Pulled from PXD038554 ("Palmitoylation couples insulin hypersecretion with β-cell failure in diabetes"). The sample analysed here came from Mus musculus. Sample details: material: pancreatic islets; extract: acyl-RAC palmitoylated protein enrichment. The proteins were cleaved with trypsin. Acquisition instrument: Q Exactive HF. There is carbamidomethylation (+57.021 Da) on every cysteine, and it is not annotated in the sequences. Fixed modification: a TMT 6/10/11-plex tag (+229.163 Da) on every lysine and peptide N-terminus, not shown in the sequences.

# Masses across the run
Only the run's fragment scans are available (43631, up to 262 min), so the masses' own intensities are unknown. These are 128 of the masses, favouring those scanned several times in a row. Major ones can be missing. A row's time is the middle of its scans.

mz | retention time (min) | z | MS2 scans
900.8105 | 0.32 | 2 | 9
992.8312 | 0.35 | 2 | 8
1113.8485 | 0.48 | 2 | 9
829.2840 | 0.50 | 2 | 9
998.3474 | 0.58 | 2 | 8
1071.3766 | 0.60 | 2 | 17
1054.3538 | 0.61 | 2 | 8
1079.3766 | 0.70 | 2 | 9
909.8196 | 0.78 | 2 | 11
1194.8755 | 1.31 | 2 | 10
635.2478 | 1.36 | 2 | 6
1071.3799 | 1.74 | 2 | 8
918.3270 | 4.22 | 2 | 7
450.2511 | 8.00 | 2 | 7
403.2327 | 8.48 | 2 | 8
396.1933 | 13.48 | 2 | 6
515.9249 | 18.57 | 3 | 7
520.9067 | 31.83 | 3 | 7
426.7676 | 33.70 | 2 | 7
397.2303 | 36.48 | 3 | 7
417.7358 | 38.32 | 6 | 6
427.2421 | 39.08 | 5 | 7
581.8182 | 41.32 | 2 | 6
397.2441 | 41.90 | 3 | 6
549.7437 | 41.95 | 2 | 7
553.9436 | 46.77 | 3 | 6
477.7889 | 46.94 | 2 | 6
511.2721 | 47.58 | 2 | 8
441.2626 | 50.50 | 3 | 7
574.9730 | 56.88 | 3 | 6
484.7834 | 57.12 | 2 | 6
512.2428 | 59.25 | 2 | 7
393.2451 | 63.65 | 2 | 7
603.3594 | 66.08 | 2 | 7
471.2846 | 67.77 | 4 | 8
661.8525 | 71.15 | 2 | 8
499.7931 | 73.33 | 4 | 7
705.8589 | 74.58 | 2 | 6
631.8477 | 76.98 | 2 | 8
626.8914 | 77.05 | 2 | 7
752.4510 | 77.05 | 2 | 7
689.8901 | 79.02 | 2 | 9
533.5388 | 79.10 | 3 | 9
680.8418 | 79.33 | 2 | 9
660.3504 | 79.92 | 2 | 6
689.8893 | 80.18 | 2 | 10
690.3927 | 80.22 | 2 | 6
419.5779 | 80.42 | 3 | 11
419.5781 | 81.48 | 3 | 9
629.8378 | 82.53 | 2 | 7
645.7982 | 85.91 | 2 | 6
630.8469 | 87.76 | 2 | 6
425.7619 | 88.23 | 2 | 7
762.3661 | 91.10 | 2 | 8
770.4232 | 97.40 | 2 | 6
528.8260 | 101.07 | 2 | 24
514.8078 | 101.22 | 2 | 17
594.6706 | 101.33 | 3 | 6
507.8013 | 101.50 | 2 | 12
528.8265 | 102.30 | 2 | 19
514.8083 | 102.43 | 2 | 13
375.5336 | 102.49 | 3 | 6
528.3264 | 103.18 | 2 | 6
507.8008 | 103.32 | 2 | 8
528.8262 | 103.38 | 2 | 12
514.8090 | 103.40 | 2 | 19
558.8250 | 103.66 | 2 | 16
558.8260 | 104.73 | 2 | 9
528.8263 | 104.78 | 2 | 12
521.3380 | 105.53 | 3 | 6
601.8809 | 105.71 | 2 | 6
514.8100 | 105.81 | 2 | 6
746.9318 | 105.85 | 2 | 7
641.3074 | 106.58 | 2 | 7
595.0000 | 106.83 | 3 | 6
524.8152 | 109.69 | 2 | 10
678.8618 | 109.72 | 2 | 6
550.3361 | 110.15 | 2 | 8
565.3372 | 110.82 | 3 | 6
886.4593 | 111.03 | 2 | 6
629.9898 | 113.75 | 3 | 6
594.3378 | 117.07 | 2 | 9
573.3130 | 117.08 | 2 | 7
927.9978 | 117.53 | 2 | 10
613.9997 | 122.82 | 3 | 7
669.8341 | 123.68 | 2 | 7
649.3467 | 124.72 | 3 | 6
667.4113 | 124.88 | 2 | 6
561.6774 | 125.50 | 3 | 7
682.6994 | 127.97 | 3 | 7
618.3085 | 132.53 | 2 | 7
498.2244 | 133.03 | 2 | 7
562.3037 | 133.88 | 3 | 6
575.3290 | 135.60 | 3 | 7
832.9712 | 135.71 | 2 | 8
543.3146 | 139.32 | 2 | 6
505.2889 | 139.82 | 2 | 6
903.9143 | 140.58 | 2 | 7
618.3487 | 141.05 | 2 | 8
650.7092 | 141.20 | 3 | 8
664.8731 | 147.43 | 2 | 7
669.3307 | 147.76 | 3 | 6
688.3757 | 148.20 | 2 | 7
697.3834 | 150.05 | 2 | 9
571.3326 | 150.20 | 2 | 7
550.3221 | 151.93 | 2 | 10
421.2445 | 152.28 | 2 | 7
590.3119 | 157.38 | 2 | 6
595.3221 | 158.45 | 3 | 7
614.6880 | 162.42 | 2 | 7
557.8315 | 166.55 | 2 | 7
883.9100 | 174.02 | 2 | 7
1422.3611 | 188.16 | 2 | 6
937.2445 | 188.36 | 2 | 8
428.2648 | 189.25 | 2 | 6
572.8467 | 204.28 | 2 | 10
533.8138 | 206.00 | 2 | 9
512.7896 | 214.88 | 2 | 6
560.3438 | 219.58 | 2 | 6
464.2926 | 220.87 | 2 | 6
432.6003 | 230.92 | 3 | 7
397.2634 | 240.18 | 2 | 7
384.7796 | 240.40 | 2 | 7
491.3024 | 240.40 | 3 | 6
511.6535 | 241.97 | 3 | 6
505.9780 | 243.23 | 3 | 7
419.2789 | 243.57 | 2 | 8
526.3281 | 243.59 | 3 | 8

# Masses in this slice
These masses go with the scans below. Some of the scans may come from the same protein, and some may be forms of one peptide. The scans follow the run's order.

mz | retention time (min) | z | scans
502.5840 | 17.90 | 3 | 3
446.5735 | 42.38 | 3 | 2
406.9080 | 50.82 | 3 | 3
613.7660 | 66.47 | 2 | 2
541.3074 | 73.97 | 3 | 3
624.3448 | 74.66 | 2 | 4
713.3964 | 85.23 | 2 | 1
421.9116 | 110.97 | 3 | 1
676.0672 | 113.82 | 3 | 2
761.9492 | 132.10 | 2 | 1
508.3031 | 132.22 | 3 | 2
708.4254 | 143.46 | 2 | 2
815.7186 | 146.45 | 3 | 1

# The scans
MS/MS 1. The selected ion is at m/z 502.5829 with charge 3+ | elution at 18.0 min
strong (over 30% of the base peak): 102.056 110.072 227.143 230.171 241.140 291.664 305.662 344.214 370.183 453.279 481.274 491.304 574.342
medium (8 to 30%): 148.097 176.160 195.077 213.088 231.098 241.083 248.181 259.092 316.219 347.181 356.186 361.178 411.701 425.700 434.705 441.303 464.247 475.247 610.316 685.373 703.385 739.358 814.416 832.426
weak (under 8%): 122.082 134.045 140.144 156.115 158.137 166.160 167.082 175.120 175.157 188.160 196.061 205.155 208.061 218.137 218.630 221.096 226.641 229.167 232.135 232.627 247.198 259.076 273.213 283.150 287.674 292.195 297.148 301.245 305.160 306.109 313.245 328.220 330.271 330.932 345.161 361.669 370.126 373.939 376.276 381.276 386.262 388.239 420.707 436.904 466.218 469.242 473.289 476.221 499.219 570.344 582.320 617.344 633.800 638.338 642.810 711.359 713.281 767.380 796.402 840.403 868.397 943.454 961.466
Matched peaks: 134.045 (y(1) +D) | 491.304 (y(2) +K) | 638.338 (y(3) +M(ox)) | 767.380 (y(4) +E) | 344.214 (b(1) +N) | 481.274 (b(2) +H) | 241.140 (b(2)²⁺) | 610.316 (b(3) +E) | 305.662 (b(3)²⁺) | 739.358 (b(4) +E) | 370.183 (b(4)²⁺) | 868.397 (b(5) +E) | 434.705 (b(5)²⁺) | 473.289 (y(2)-H2O) | 574.342 (y(3)-CH4SO) | 703.385 (y(4)-CH4SO) | 832.426 (y(5)-CH4SO) | 961.466 (y(6)-CH4SO) | 464.247 (b(2)-NH3) | 232.135 (b(2)-H2O²⁺) | 232.627 (b(2)-NH3²⁺) | 297.148 (b(3)-NH3²⁺) | 361.178 (b(4)-H2O²⁺) | 361.669 (b(4)-NH3²⁺) | 425.700 (b(5)-H2O²⁺) | 499.219 (b(6)-H2O²⁺) | 316.219 (a(1)) | 453.279 (a(2)) | 582.320 (a(3)) | 711.359 (a(4)) | 840.403 (a(5)) | 231.098 (EE-CO internal) | 241.083 (EE-H2O internal) | 259.092 (EE internal) | 102.056 (immonium E) | 110.072 (immonium H) | 230.171 (cleaved tag)
Top candidate: NHEEEM(ox)KD
Conf.: 99%

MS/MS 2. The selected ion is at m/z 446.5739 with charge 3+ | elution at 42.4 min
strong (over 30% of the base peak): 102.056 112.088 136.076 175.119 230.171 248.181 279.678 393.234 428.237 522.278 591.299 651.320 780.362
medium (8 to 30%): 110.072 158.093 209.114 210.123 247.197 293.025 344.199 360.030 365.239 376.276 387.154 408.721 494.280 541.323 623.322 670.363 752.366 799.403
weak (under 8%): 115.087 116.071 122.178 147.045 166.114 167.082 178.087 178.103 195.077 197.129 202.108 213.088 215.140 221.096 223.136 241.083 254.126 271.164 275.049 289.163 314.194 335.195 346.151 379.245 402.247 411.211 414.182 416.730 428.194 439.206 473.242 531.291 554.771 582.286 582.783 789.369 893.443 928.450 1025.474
Matched peaks: 175.119 (y(1) +R) | 166.114 (y(2)²⁺ +R) | 223.136 (y(3)²⁺ +N) | 279.678 (y(4)²⁺ +I) | 344.199 (y(5)²⁺ +E) | 408.721 (y(6)²⁺ +E) | 473.242 (y(7)²⁺ +E) | 393.234 (b(1) +Y) | 522.278 (b(2) +E) | 651.320 (b(3) +E) | 780.362 (b(4) +E) | 893.443 (b(5) +I) | 158.093 (y(1)-NH3) | 314.194 (y(2)-NH3) | 428.237 (y(3)-NH3) | 541.323 (y(4)-NH3) | 271.164 (y(4)-NH3²⁺) | 670.363 (y(5)-NH3) | 335.195 (y(5)-H2O²⁺) | 799.403 (y(6)-NH3) | 928.450 (y(7)-NH3) | 365.239 (a(1)) | 494.280 (a(2)) | 623.322 (a(3)) | 752.366 (a(4)) | 102.056 (immonium E) | 112.088 (immonium R-NH3) | 136.076 (immonium Y) | 230.171 (cleaved tag)
Top candidate: YEEEINRR
Conf.: 99%
From: Keratin, type II cytoskeletal 71 (Krt71, Q9R0H5) (or a close relative), a common contaminant

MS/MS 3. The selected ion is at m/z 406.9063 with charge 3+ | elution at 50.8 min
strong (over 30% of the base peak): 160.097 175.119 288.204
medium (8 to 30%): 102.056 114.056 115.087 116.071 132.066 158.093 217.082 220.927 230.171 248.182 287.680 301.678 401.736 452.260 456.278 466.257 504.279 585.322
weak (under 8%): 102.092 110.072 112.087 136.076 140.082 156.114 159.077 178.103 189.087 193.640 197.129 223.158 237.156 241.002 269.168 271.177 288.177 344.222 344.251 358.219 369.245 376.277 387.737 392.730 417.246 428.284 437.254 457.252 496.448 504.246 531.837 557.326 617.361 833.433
Matched peaks: 175.119 (y(1) +R) | 288.204 (y(2) +L) | 417.246 (y(3) +E) | 617.361 (y(5) +VT) | 833.433 (y(7) +SE) | 193.640 (b(1)²⁺ +R) | 237.156 (b(2)²⁺ +S) | 301.678 (b(3)²⁺ +E) | 401.736 (b(5)²⁺ +VT) | 466.257 (b(6)²⁺ +E) | 158.093 (y(1)-NH3) | 271.177 (y(2)-NH3) | 456.278 (b(2)-NH3) | 585.322 (b(3)-NH3) | 392.730 (b(5)-H2O²⁺) | 457.252 (b(6)-H2O²⁺) | 102.056 (immonium E) | 112.087 (immonium R-NH3) | 230.171 (cleaved tag)
Top candidate: RSEVTELR
Conf.: 99%

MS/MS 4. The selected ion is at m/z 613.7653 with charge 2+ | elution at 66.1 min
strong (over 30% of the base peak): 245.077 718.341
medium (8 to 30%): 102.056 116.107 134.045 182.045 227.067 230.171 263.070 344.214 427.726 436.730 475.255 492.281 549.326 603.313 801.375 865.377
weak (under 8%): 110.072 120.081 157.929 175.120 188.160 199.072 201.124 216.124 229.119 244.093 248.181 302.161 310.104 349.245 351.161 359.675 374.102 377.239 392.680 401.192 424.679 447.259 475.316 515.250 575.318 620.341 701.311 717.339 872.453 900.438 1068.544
Matched peaks: 134.045 (y(1) +D) | 344.214 (b(1) +N) | 475.255 (b(2) +M) | 603.313 (b(3) +Q) | 718.341 (b(4) +D) | 865.377 (b(5) +M(ox)) | 245.077 (y(2)-H2O) | 701.311 (b(4)-NH3) | 801.375 (b(5)-CH4SO) | 447.259 (a(2)) | 575.318 (a(3)) | 201.124 (VE-CO internal) | 229.119 (VE internal) | 244.093 (QD internal) | 263.070 (DM(ox) internal) | 102.056 (immonium E) | 230.171 (cleaved tag)
Top candidate: NMQDM(ox)VED
Conf.: 99%

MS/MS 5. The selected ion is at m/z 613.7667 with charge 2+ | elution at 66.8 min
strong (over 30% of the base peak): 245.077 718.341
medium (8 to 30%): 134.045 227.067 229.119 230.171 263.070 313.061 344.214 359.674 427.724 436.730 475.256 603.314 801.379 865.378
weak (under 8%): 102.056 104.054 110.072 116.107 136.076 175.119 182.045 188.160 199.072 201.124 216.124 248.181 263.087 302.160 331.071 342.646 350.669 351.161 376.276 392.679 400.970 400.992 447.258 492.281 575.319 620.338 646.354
The same precursor as scan 4. The peaks in common include scan 4's b(1), b(2), b(3), b(4), b(5) and y(1).
Matched peaks: 134.045 (y(1) +D) | 263.087 (y(2) +E) | 344.214 (b(1) +N) | 475.256 (b(2) +M) | 603.314 (b(3) +Q) | 718.341 (b(4) +D) | 865.378 (b(5) +M(ox)) | 245.077 (y(2)-H2O) | 801.379 (b(5)-CH4SO) | 447.258 (a(2)) | 575.319 (a(3)) | 201.124 (VE-CO internal) | 229.119 (VE internal) | 263.070 (DM(ox) internal) | 102.056 (immonium E) | 104.054 (immonium M) | 230.171 (cleaved tag)
Top candidate: NMQDM(ox)VED
Conf.: 99%

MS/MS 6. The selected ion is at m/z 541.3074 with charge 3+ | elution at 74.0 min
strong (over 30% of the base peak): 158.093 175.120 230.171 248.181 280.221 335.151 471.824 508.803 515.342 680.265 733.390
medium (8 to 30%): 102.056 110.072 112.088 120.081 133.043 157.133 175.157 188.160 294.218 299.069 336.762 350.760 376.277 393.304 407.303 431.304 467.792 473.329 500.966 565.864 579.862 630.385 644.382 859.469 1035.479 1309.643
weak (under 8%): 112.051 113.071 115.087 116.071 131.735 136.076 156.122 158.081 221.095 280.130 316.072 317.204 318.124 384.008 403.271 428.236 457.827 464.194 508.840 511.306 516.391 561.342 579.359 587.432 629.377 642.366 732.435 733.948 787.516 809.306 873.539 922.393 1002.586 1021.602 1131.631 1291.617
Matched peaks: 175.120 (y(1) +R) | 335.151 (y(2) +C) | 464.194 (y(3) +E) | 680.265 (y(5) +SE) | 809.306 (y(6) +E) | 922.393 (y(7) +L) | 1035.479 (y(8) +L) | 587.432 (b(1) +K) | 294.218 (b(1)²⁺) | 350.760 (b(2)²⁺ +L) | 407.303 (b(3)²⁺ +L) | 471.824 (b(4)²⁺ +E) | 515.342 (b(5)²⁺ +S) | 579.862 (b(6)²⁺ +E) | 644.382 (b(7)²⁺ +E) | 158.093 (y(1)-NH3) | 318.124 (y(2)-NH3) | 102.056 (immonium E) | 112.088 (immonium R-NH3) | 133.043 (immonium C(cam)) | 230.171 (cleaved tag)
Top candidate: KLLESEECR
Conf.: 99%
From: Keratin, type II cytoskeletal 71 (Krt71, Q9R0H5) (or a close relative), a common contaminant

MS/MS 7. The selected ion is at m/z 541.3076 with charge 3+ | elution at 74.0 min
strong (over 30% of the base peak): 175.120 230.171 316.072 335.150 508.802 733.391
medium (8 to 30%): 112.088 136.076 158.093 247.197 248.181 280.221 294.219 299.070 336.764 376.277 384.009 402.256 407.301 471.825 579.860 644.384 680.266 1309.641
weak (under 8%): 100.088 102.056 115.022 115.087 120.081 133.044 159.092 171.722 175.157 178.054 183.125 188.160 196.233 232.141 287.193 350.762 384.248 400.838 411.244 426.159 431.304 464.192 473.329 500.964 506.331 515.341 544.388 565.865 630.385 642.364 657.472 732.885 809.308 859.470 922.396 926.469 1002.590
The same precursor as scan 6 and at about the same time. The peaks in common include scan 6's b(6)²⁺, b(7)²⁺, y(1), y(2), y(3), y(5), y(6) and y(7).
Matched peaks: 175.120 (y(1) +R) | 335.150 (y(2) +C) | 464.192 (y(3) +E) | 680.266 (y(5) +SE) | 809.308 (y(6) +E) | 922.396 (y(7) +L) | 294.219 (b(1)²⁺ +K) | 350.762 (b(2)²⁺ +L) | 407.301 (b(3)²⁺ +L) | 471.825 (b(4)²⁺ +E) | 515.341 (b(5)²⁺ +S) | 579.860 (b(6)²⁺ +E) | 644.384 (b(7)²⁺ +E) | 158.093 (y(1)-NH3) | 506.331 (b(5)-H2O²⁺) | 102.056 (immonium E) | 112.088 (immonium R-NH3) | 133.044 (immonium C(cam)) | 230.171 (cleaved tag)
Top candidate: KLLESEECR
Conf.: 99%
From: Keratin, type II cytoskeletal 71 (Krt71, Q9R0H5) (or a close relative), a common contaminant

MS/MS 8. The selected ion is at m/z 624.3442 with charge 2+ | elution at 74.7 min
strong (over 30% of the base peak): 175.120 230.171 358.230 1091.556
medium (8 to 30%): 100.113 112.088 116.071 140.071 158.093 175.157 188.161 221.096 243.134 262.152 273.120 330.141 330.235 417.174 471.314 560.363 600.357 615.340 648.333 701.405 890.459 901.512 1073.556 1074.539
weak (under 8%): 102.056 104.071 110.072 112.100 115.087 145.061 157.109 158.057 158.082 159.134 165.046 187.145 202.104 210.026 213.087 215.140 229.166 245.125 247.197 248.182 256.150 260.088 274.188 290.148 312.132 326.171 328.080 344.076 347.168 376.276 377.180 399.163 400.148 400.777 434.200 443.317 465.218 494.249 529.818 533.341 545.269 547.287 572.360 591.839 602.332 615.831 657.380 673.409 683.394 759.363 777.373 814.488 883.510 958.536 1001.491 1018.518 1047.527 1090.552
Matched peaks: 175.120 (y(1) +R) | 290.148 (y(2) +D) | 347.168 (y(3) +G) | 434.200 (y(4) +S) | 547.287 (y(5) +L) | 648.333 (y(6) +T) | 777.373 (y(7) +E) | 890.459 (y(8) +L) | 358.230 (b(1) +Q) | 471.314 (b(2) +L) | 600.357 (b(3) +E) | 701.405 (b(4) +T) | 814.488 (b(5) +L) | 958.536 (b(7) +SG) | 157.109 (y(1)-H2O) | 158.093 (y(1)-NH3) | 273.120 (y(2)-NH3) | 330.141 (y(3)-NH3) | 417.174 (y(4)-NH3) | 759.363 (y(7)-H2O) | 683.394 (b(4)-H2O) | 883.510 (b(6)-H2O) | 330.235 (a(1)) | 443.317 (a(2)) | 572.360 (a(3)) | 673.409 (a(4)) | 615.340 (p-H2O²⁺) | 615.831 (p-NH3²⁺) | 145.061 (SG internal) | 187.145 (TL-CO internal) | 215.140 (TL internal) | 243.134 (LE internal) | 260.088 (SGD internal) | 102.056 (immonium E) | 112.088 (immonium R-NH3) | 230.171 (cleaved tag)
Top candidate: QLETLSGDR
Conf.: 99%
From: Keratin, type II cytoskeletal 71 (Krt71, Q9R0H5) (or a close relative), a common contaminant

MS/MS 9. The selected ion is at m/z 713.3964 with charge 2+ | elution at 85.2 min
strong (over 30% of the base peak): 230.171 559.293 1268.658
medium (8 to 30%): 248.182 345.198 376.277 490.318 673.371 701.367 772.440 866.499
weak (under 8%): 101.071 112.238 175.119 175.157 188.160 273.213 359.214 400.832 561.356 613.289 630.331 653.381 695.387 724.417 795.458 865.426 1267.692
Matched peaks: 376.277 (y(1) +K) | 490.318 (y(2) +N) | 561.356 (y(3) +A) | 724.417 (y(4) +Y) | 795.458 (y(5) +A) | 866.499 (y(6) +A) | 345.198 (b(1) +D) | 559.293 (b(3) +VD) | 630.331 (b(4) +A) | 701.367 (b(5) +A) | 673.371 (a(5)) | 230.171 (cleaved tag)
Top candidate: DVDAAYANK with an M+1 precursor
Conf.: 99%
From: Keratin, type II cytoskeletal 71 (Krt71, Q9R0H5) (or a close relative), a common contaminant

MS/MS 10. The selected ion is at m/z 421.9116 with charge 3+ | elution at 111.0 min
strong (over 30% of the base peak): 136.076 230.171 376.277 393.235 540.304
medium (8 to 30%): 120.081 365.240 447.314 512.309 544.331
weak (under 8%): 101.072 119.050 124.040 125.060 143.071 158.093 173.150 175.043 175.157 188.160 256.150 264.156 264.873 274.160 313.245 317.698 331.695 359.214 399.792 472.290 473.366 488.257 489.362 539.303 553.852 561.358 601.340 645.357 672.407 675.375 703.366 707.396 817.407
Matched peaks: 331.695 (y(5)²⁺) | 359.214 (b(1) +E) | 488.257 (b(2) +E) | 601.340 (b(3) +L) | 158.093 (y(1)-NH3) | 645.357 (y(5)-NH3) | 230.171 (cleaved tag)
Top candidate: EELARM(ox)LR with an M+1 precursor
Conf.: 30%
From: Keratin, type II cytoskeletal 71 (Krt71, Q9R0H5) (or a close relative), a common contaminant, if the peptide is right

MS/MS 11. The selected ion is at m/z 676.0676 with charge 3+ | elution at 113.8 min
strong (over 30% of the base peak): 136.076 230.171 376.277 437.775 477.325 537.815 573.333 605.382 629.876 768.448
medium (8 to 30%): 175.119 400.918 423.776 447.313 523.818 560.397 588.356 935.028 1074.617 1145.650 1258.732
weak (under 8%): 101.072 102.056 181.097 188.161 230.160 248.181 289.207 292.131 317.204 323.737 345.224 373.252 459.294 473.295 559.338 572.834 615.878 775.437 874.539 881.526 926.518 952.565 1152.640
Matched peaks: 376.277 (y(1) +K) | 477.325 (y(2) +T) | 605.382 (y(3) +Q) | 768.448 (y(4) +Y) | 881.526 (y(5) +L) | 952.565 (y(6) +A) | 1152.640 (y(8) +AE) | 317.204 (b(1) +S) | 373.252 (b(3)²⁺ +KA) | 874.539 (b(4) +E) | 437.775 (b(4)²⁺) | 473.295 (b(5)²⁺ +A) | 1074.617 (b(6) +E) | 537.815 (b(6)²⁺) | 1145.650 (b(7) +A) | 573.333 (b(7)²⁺) | 1258.732 (b(8) +L) | 629.876 (b(8)²⁺) | 775.437 (b(10)²⁺ +YQ) | 230.160 (y(2)-H2O²⁺) | 588.356 (y(3)-NH3) | 289.207 (a(1)) | 292.131 (YQ internal) | 101.072 (immonium Q) | 102.056 (immonium E) | 136.076 (immonium Y) | 230.171 (cleaved tag)
Top candidate: SKAEAEALYQTK
Conf.: 99%
From: Keratin, type II cytoskeletal 71 (Krt71, Q9R0H5) (or a close relative), a common contaminant

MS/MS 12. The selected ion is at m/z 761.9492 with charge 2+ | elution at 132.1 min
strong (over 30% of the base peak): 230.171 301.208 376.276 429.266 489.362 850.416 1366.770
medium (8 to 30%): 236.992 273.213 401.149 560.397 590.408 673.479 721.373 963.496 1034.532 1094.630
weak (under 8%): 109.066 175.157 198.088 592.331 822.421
Matched peaks: 376.276 (y(1) +K) | 489.362 (y(2) +L) | 560.397 (y(3) +A) | 673.479 (y(4) +I) | 1094.630 (y(7) +YEE) | 301.208 (b(1) +A) | 429.266 (b(2) +Q) | 592.331 (b(3) +Y) | 721.373 (b(4) +E) | 850.416 (b(5) +E) | 963.496 (b(6) +I) | 1034.532 (b(7) +A) | 273.213 (a(1)) | 822.421 (a(5)) | 230.171 (cleaved tag)
Top candidate: AQYEEIALK
Conf.: 99%
From: Keratin, type II cytoskeletal 71 (Krt71, Q9R0H5) (or a close relative), a common contaminant

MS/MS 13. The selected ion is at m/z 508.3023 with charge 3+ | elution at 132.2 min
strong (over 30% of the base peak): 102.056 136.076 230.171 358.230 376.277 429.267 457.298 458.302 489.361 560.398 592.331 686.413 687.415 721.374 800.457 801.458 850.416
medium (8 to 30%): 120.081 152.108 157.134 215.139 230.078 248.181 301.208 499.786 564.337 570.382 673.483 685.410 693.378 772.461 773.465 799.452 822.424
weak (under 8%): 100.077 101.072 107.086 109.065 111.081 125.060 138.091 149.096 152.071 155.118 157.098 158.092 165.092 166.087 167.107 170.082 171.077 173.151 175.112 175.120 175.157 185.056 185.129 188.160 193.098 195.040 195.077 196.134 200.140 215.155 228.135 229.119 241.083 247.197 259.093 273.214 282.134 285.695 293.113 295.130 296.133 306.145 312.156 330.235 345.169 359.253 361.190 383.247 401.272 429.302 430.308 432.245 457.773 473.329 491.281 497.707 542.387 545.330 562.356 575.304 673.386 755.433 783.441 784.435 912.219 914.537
Same neutral mass as scan 12, in a different charge state and at about the same time. The peaks in common include scan 12's b(2), b(3), b(4), b(5), y(1), y(2), y(3) and y(4).
Matched peaks: 376.277 (y(1) +K) | 489.361 (y(2) +L) | 560.398 (y(3) +A) | 673.483 (y(4) +I) | 301.208 (b(1) +A) | 429.267 (b(2) +Q) | 592.331 (b(3) +Y) | 721.374 (b(4) +E) | 850.416 (b(5) +E) | 359.253 (y(1)-NH3) | 542.387 (y(3)-H2O) | 914.537 (y(6)-NH3) | 457.773 (y(6)-NH3²⁺) | 575.304 (b(3)-NH3) | 273.214 (a(1)) | 401.272 (a(2)) | 564.337 (a(3)) | 693.378 (a(4)) | 822.424 (a(5)) | 101.072 (immonium Q) | 102.056 (immonium E) | 136.076 (immonium Y) | 230.171 (cleaved tag)
Top candidate: AQYEEIALK
Conf.: 99%
From: Keratin, type II cytoskeletal 71 (Krt71, Q9R0H5) (or a close relative), a common contaminant

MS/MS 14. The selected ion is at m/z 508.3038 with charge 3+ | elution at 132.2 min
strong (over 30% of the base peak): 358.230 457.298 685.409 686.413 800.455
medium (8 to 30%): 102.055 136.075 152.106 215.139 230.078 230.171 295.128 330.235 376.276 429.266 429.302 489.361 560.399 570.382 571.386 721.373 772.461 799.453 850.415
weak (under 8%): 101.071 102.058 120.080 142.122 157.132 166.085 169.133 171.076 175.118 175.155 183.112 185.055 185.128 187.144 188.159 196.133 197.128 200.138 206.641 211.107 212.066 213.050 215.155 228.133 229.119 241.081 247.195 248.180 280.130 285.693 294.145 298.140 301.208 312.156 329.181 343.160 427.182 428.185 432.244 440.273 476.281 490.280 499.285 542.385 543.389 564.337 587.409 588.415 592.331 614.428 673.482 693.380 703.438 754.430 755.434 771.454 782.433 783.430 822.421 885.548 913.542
The same precursor as scan 13 and at about the same time. The peaks in common include scan 13's b(2), b(3), b(4), b(5), y(1), y(2), y(3) and y(4).
Matched peaks: 376.276 (y(1) +K) | 489.361 (y(2) +L) | 560.399 (y(3) +A) | 673.482 (y(4) +I) | 301.208 (b(1) +A) | 429.266 (b(2) +Q) | 592.331 (b(3) +Y) | 721.373 (b(4) +E) | 850.415 (b(5) +E) | 542.385 (y(3)-H2O) | 564.337 (a(3)) | 693.380 (a(4)) | 822.421 (a(5)) | 101.071 (immonium Q) | 102.055 (immonium E) | 136.075 (immonium Y) | 230.171 (cleaved tag)
Top candidate: AQYEEIALK
Conf.: 90%
From: Keratin, type II cytoskeletal 71 (Krt71, Q9R0H5) (or a close relative), a common contaminant

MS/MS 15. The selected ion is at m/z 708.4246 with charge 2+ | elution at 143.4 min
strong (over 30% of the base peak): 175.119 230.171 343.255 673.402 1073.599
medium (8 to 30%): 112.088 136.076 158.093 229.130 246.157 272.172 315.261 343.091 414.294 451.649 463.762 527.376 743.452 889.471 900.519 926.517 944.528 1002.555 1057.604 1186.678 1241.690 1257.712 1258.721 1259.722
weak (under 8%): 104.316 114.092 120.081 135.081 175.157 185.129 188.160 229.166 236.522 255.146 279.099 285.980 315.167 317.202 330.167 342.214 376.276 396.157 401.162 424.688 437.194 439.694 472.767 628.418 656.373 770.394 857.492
Matched peaks: 175.119 (y(1) +R) | 246.157 (y(2) +A) | 673.402 (y(6)) | 889.471 (y(8) +TD) | 1002.555 (y(9) +L) | 1073.599 (y(10) +A) | 343.255 (b(1) +I) | 414.294 (b(2) +A) | 527.376 (b(3) +L) | 628.418 (b(4) +T) | 743.452 (b(5) +D) | 857.492 (b(6) +N) | 944.528 (b(7) +S) | 1057.604 (b(8) +L) | 158.093 (y(1)-NH3) | 229.130 (y(2)-NH3) | 342.214 (y(3)-NH3) | 656.373 (y(6)-NH3) | 926.517 (b(7)-H2O) | 315.261 (a(1)) | 185.129 (AL internal) | 315.167 (NSL internal) | 330.167 (LTD internal) | 112.088 (immonium R-NH3) | 230.171 (cleaved tag)
Top candidate: IALTDNSLIAR
Conf.: 99%
From: Large ribosomal subunit protein uL30 (Rpl7, P14148)

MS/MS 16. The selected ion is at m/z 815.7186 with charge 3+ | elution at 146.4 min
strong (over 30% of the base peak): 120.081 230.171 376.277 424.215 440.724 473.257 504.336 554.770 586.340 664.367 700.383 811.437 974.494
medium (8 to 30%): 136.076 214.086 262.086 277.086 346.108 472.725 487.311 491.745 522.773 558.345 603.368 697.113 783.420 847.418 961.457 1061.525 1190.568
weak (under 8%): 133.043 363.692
Matched peaks: 376.277 (y(1) +K) | 504.336 (y(2) +Q) | 664.367 (y(3) +C) | 811.437 (y(4) +F) | 974.494 (y(5) +Y) | 1061.525 (y(6) +S) | 1190.568 (y(7) +E) | 473.257 (b(3) +EGG) | 586.340 (b(4) +L) | 700.383 (b(5) +N) | 847.418 (b(6) +M(ox)) | 961.457 (b(7) +N) | 487.311 (y(2)-NH3) | 783.420 (b(6)-CH4SO) | 558.345 (a(4)) | 262.086 (NM(ox) internal) | 277.086 (M(ox)E internal) | 120.081 (immonium F) | 133.043 (immonium C(cam)) | 136.076 (immonium Y) | 230.171 (cleaved tag)
Top candidate: EGGLNM(ox)NFM(ox)ESYFCQK
Conf.: 99%

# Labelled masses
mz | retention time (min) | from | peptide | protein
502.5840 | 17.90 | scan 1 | NHEEEM(ox)KD | -
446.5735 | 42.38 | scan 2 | YEEEINRR | Krt71 (or a close relative), a contaminant
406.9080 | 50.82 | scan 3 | RSEVTELR | -
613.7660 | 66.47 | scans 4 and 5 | NMQDM(ox)VED | -
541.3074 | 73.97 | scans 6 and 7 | KLLESEECR | Krt71 (or a close relative), a contaminant
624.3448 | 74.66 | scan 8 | QLETLSGDR | Krt71 (or a close relative), a contaminant
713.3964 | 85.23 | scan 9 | DVDAAYANK with an M+1 precursor | Krt71 (or a close relative), a contaminant
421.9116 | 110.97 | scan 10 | EELARM(ox)LR with an M+1 precursor (only a guess) | Krt71 (or a close relative), a contaminant, if the peptide is right
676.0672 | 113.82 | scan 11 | SKAEAEALYQTK | Krt71 (or a close relative), a contaminant
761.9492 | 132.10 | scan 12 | AQYEEIALK | Krt71 (or a close relative), a contaminant
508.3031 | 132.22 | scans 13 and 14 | AQYEEIALK | Krt71 (or a close relative), a contaminant
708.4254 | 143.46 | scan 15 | IALTDNSLIAR | Rpl7
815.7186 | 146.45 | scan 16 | EGGLNM(ox)NFM(ox)ESYFCQK | -

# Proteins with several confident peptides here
- Scans 2, 6, 7, 8, 9, 11, 12, 13 and 14: 6 peptides of Keratin, type II cytoskeletal 71 (Krt71, Q9R0H5), a common contaminant. These scans cover residues 192-200, 221-228, 241-249, 307-327 and 435-443 of its 524 residues. 2 of the peptides could also come from a close relative. Scan 10 may belong here too.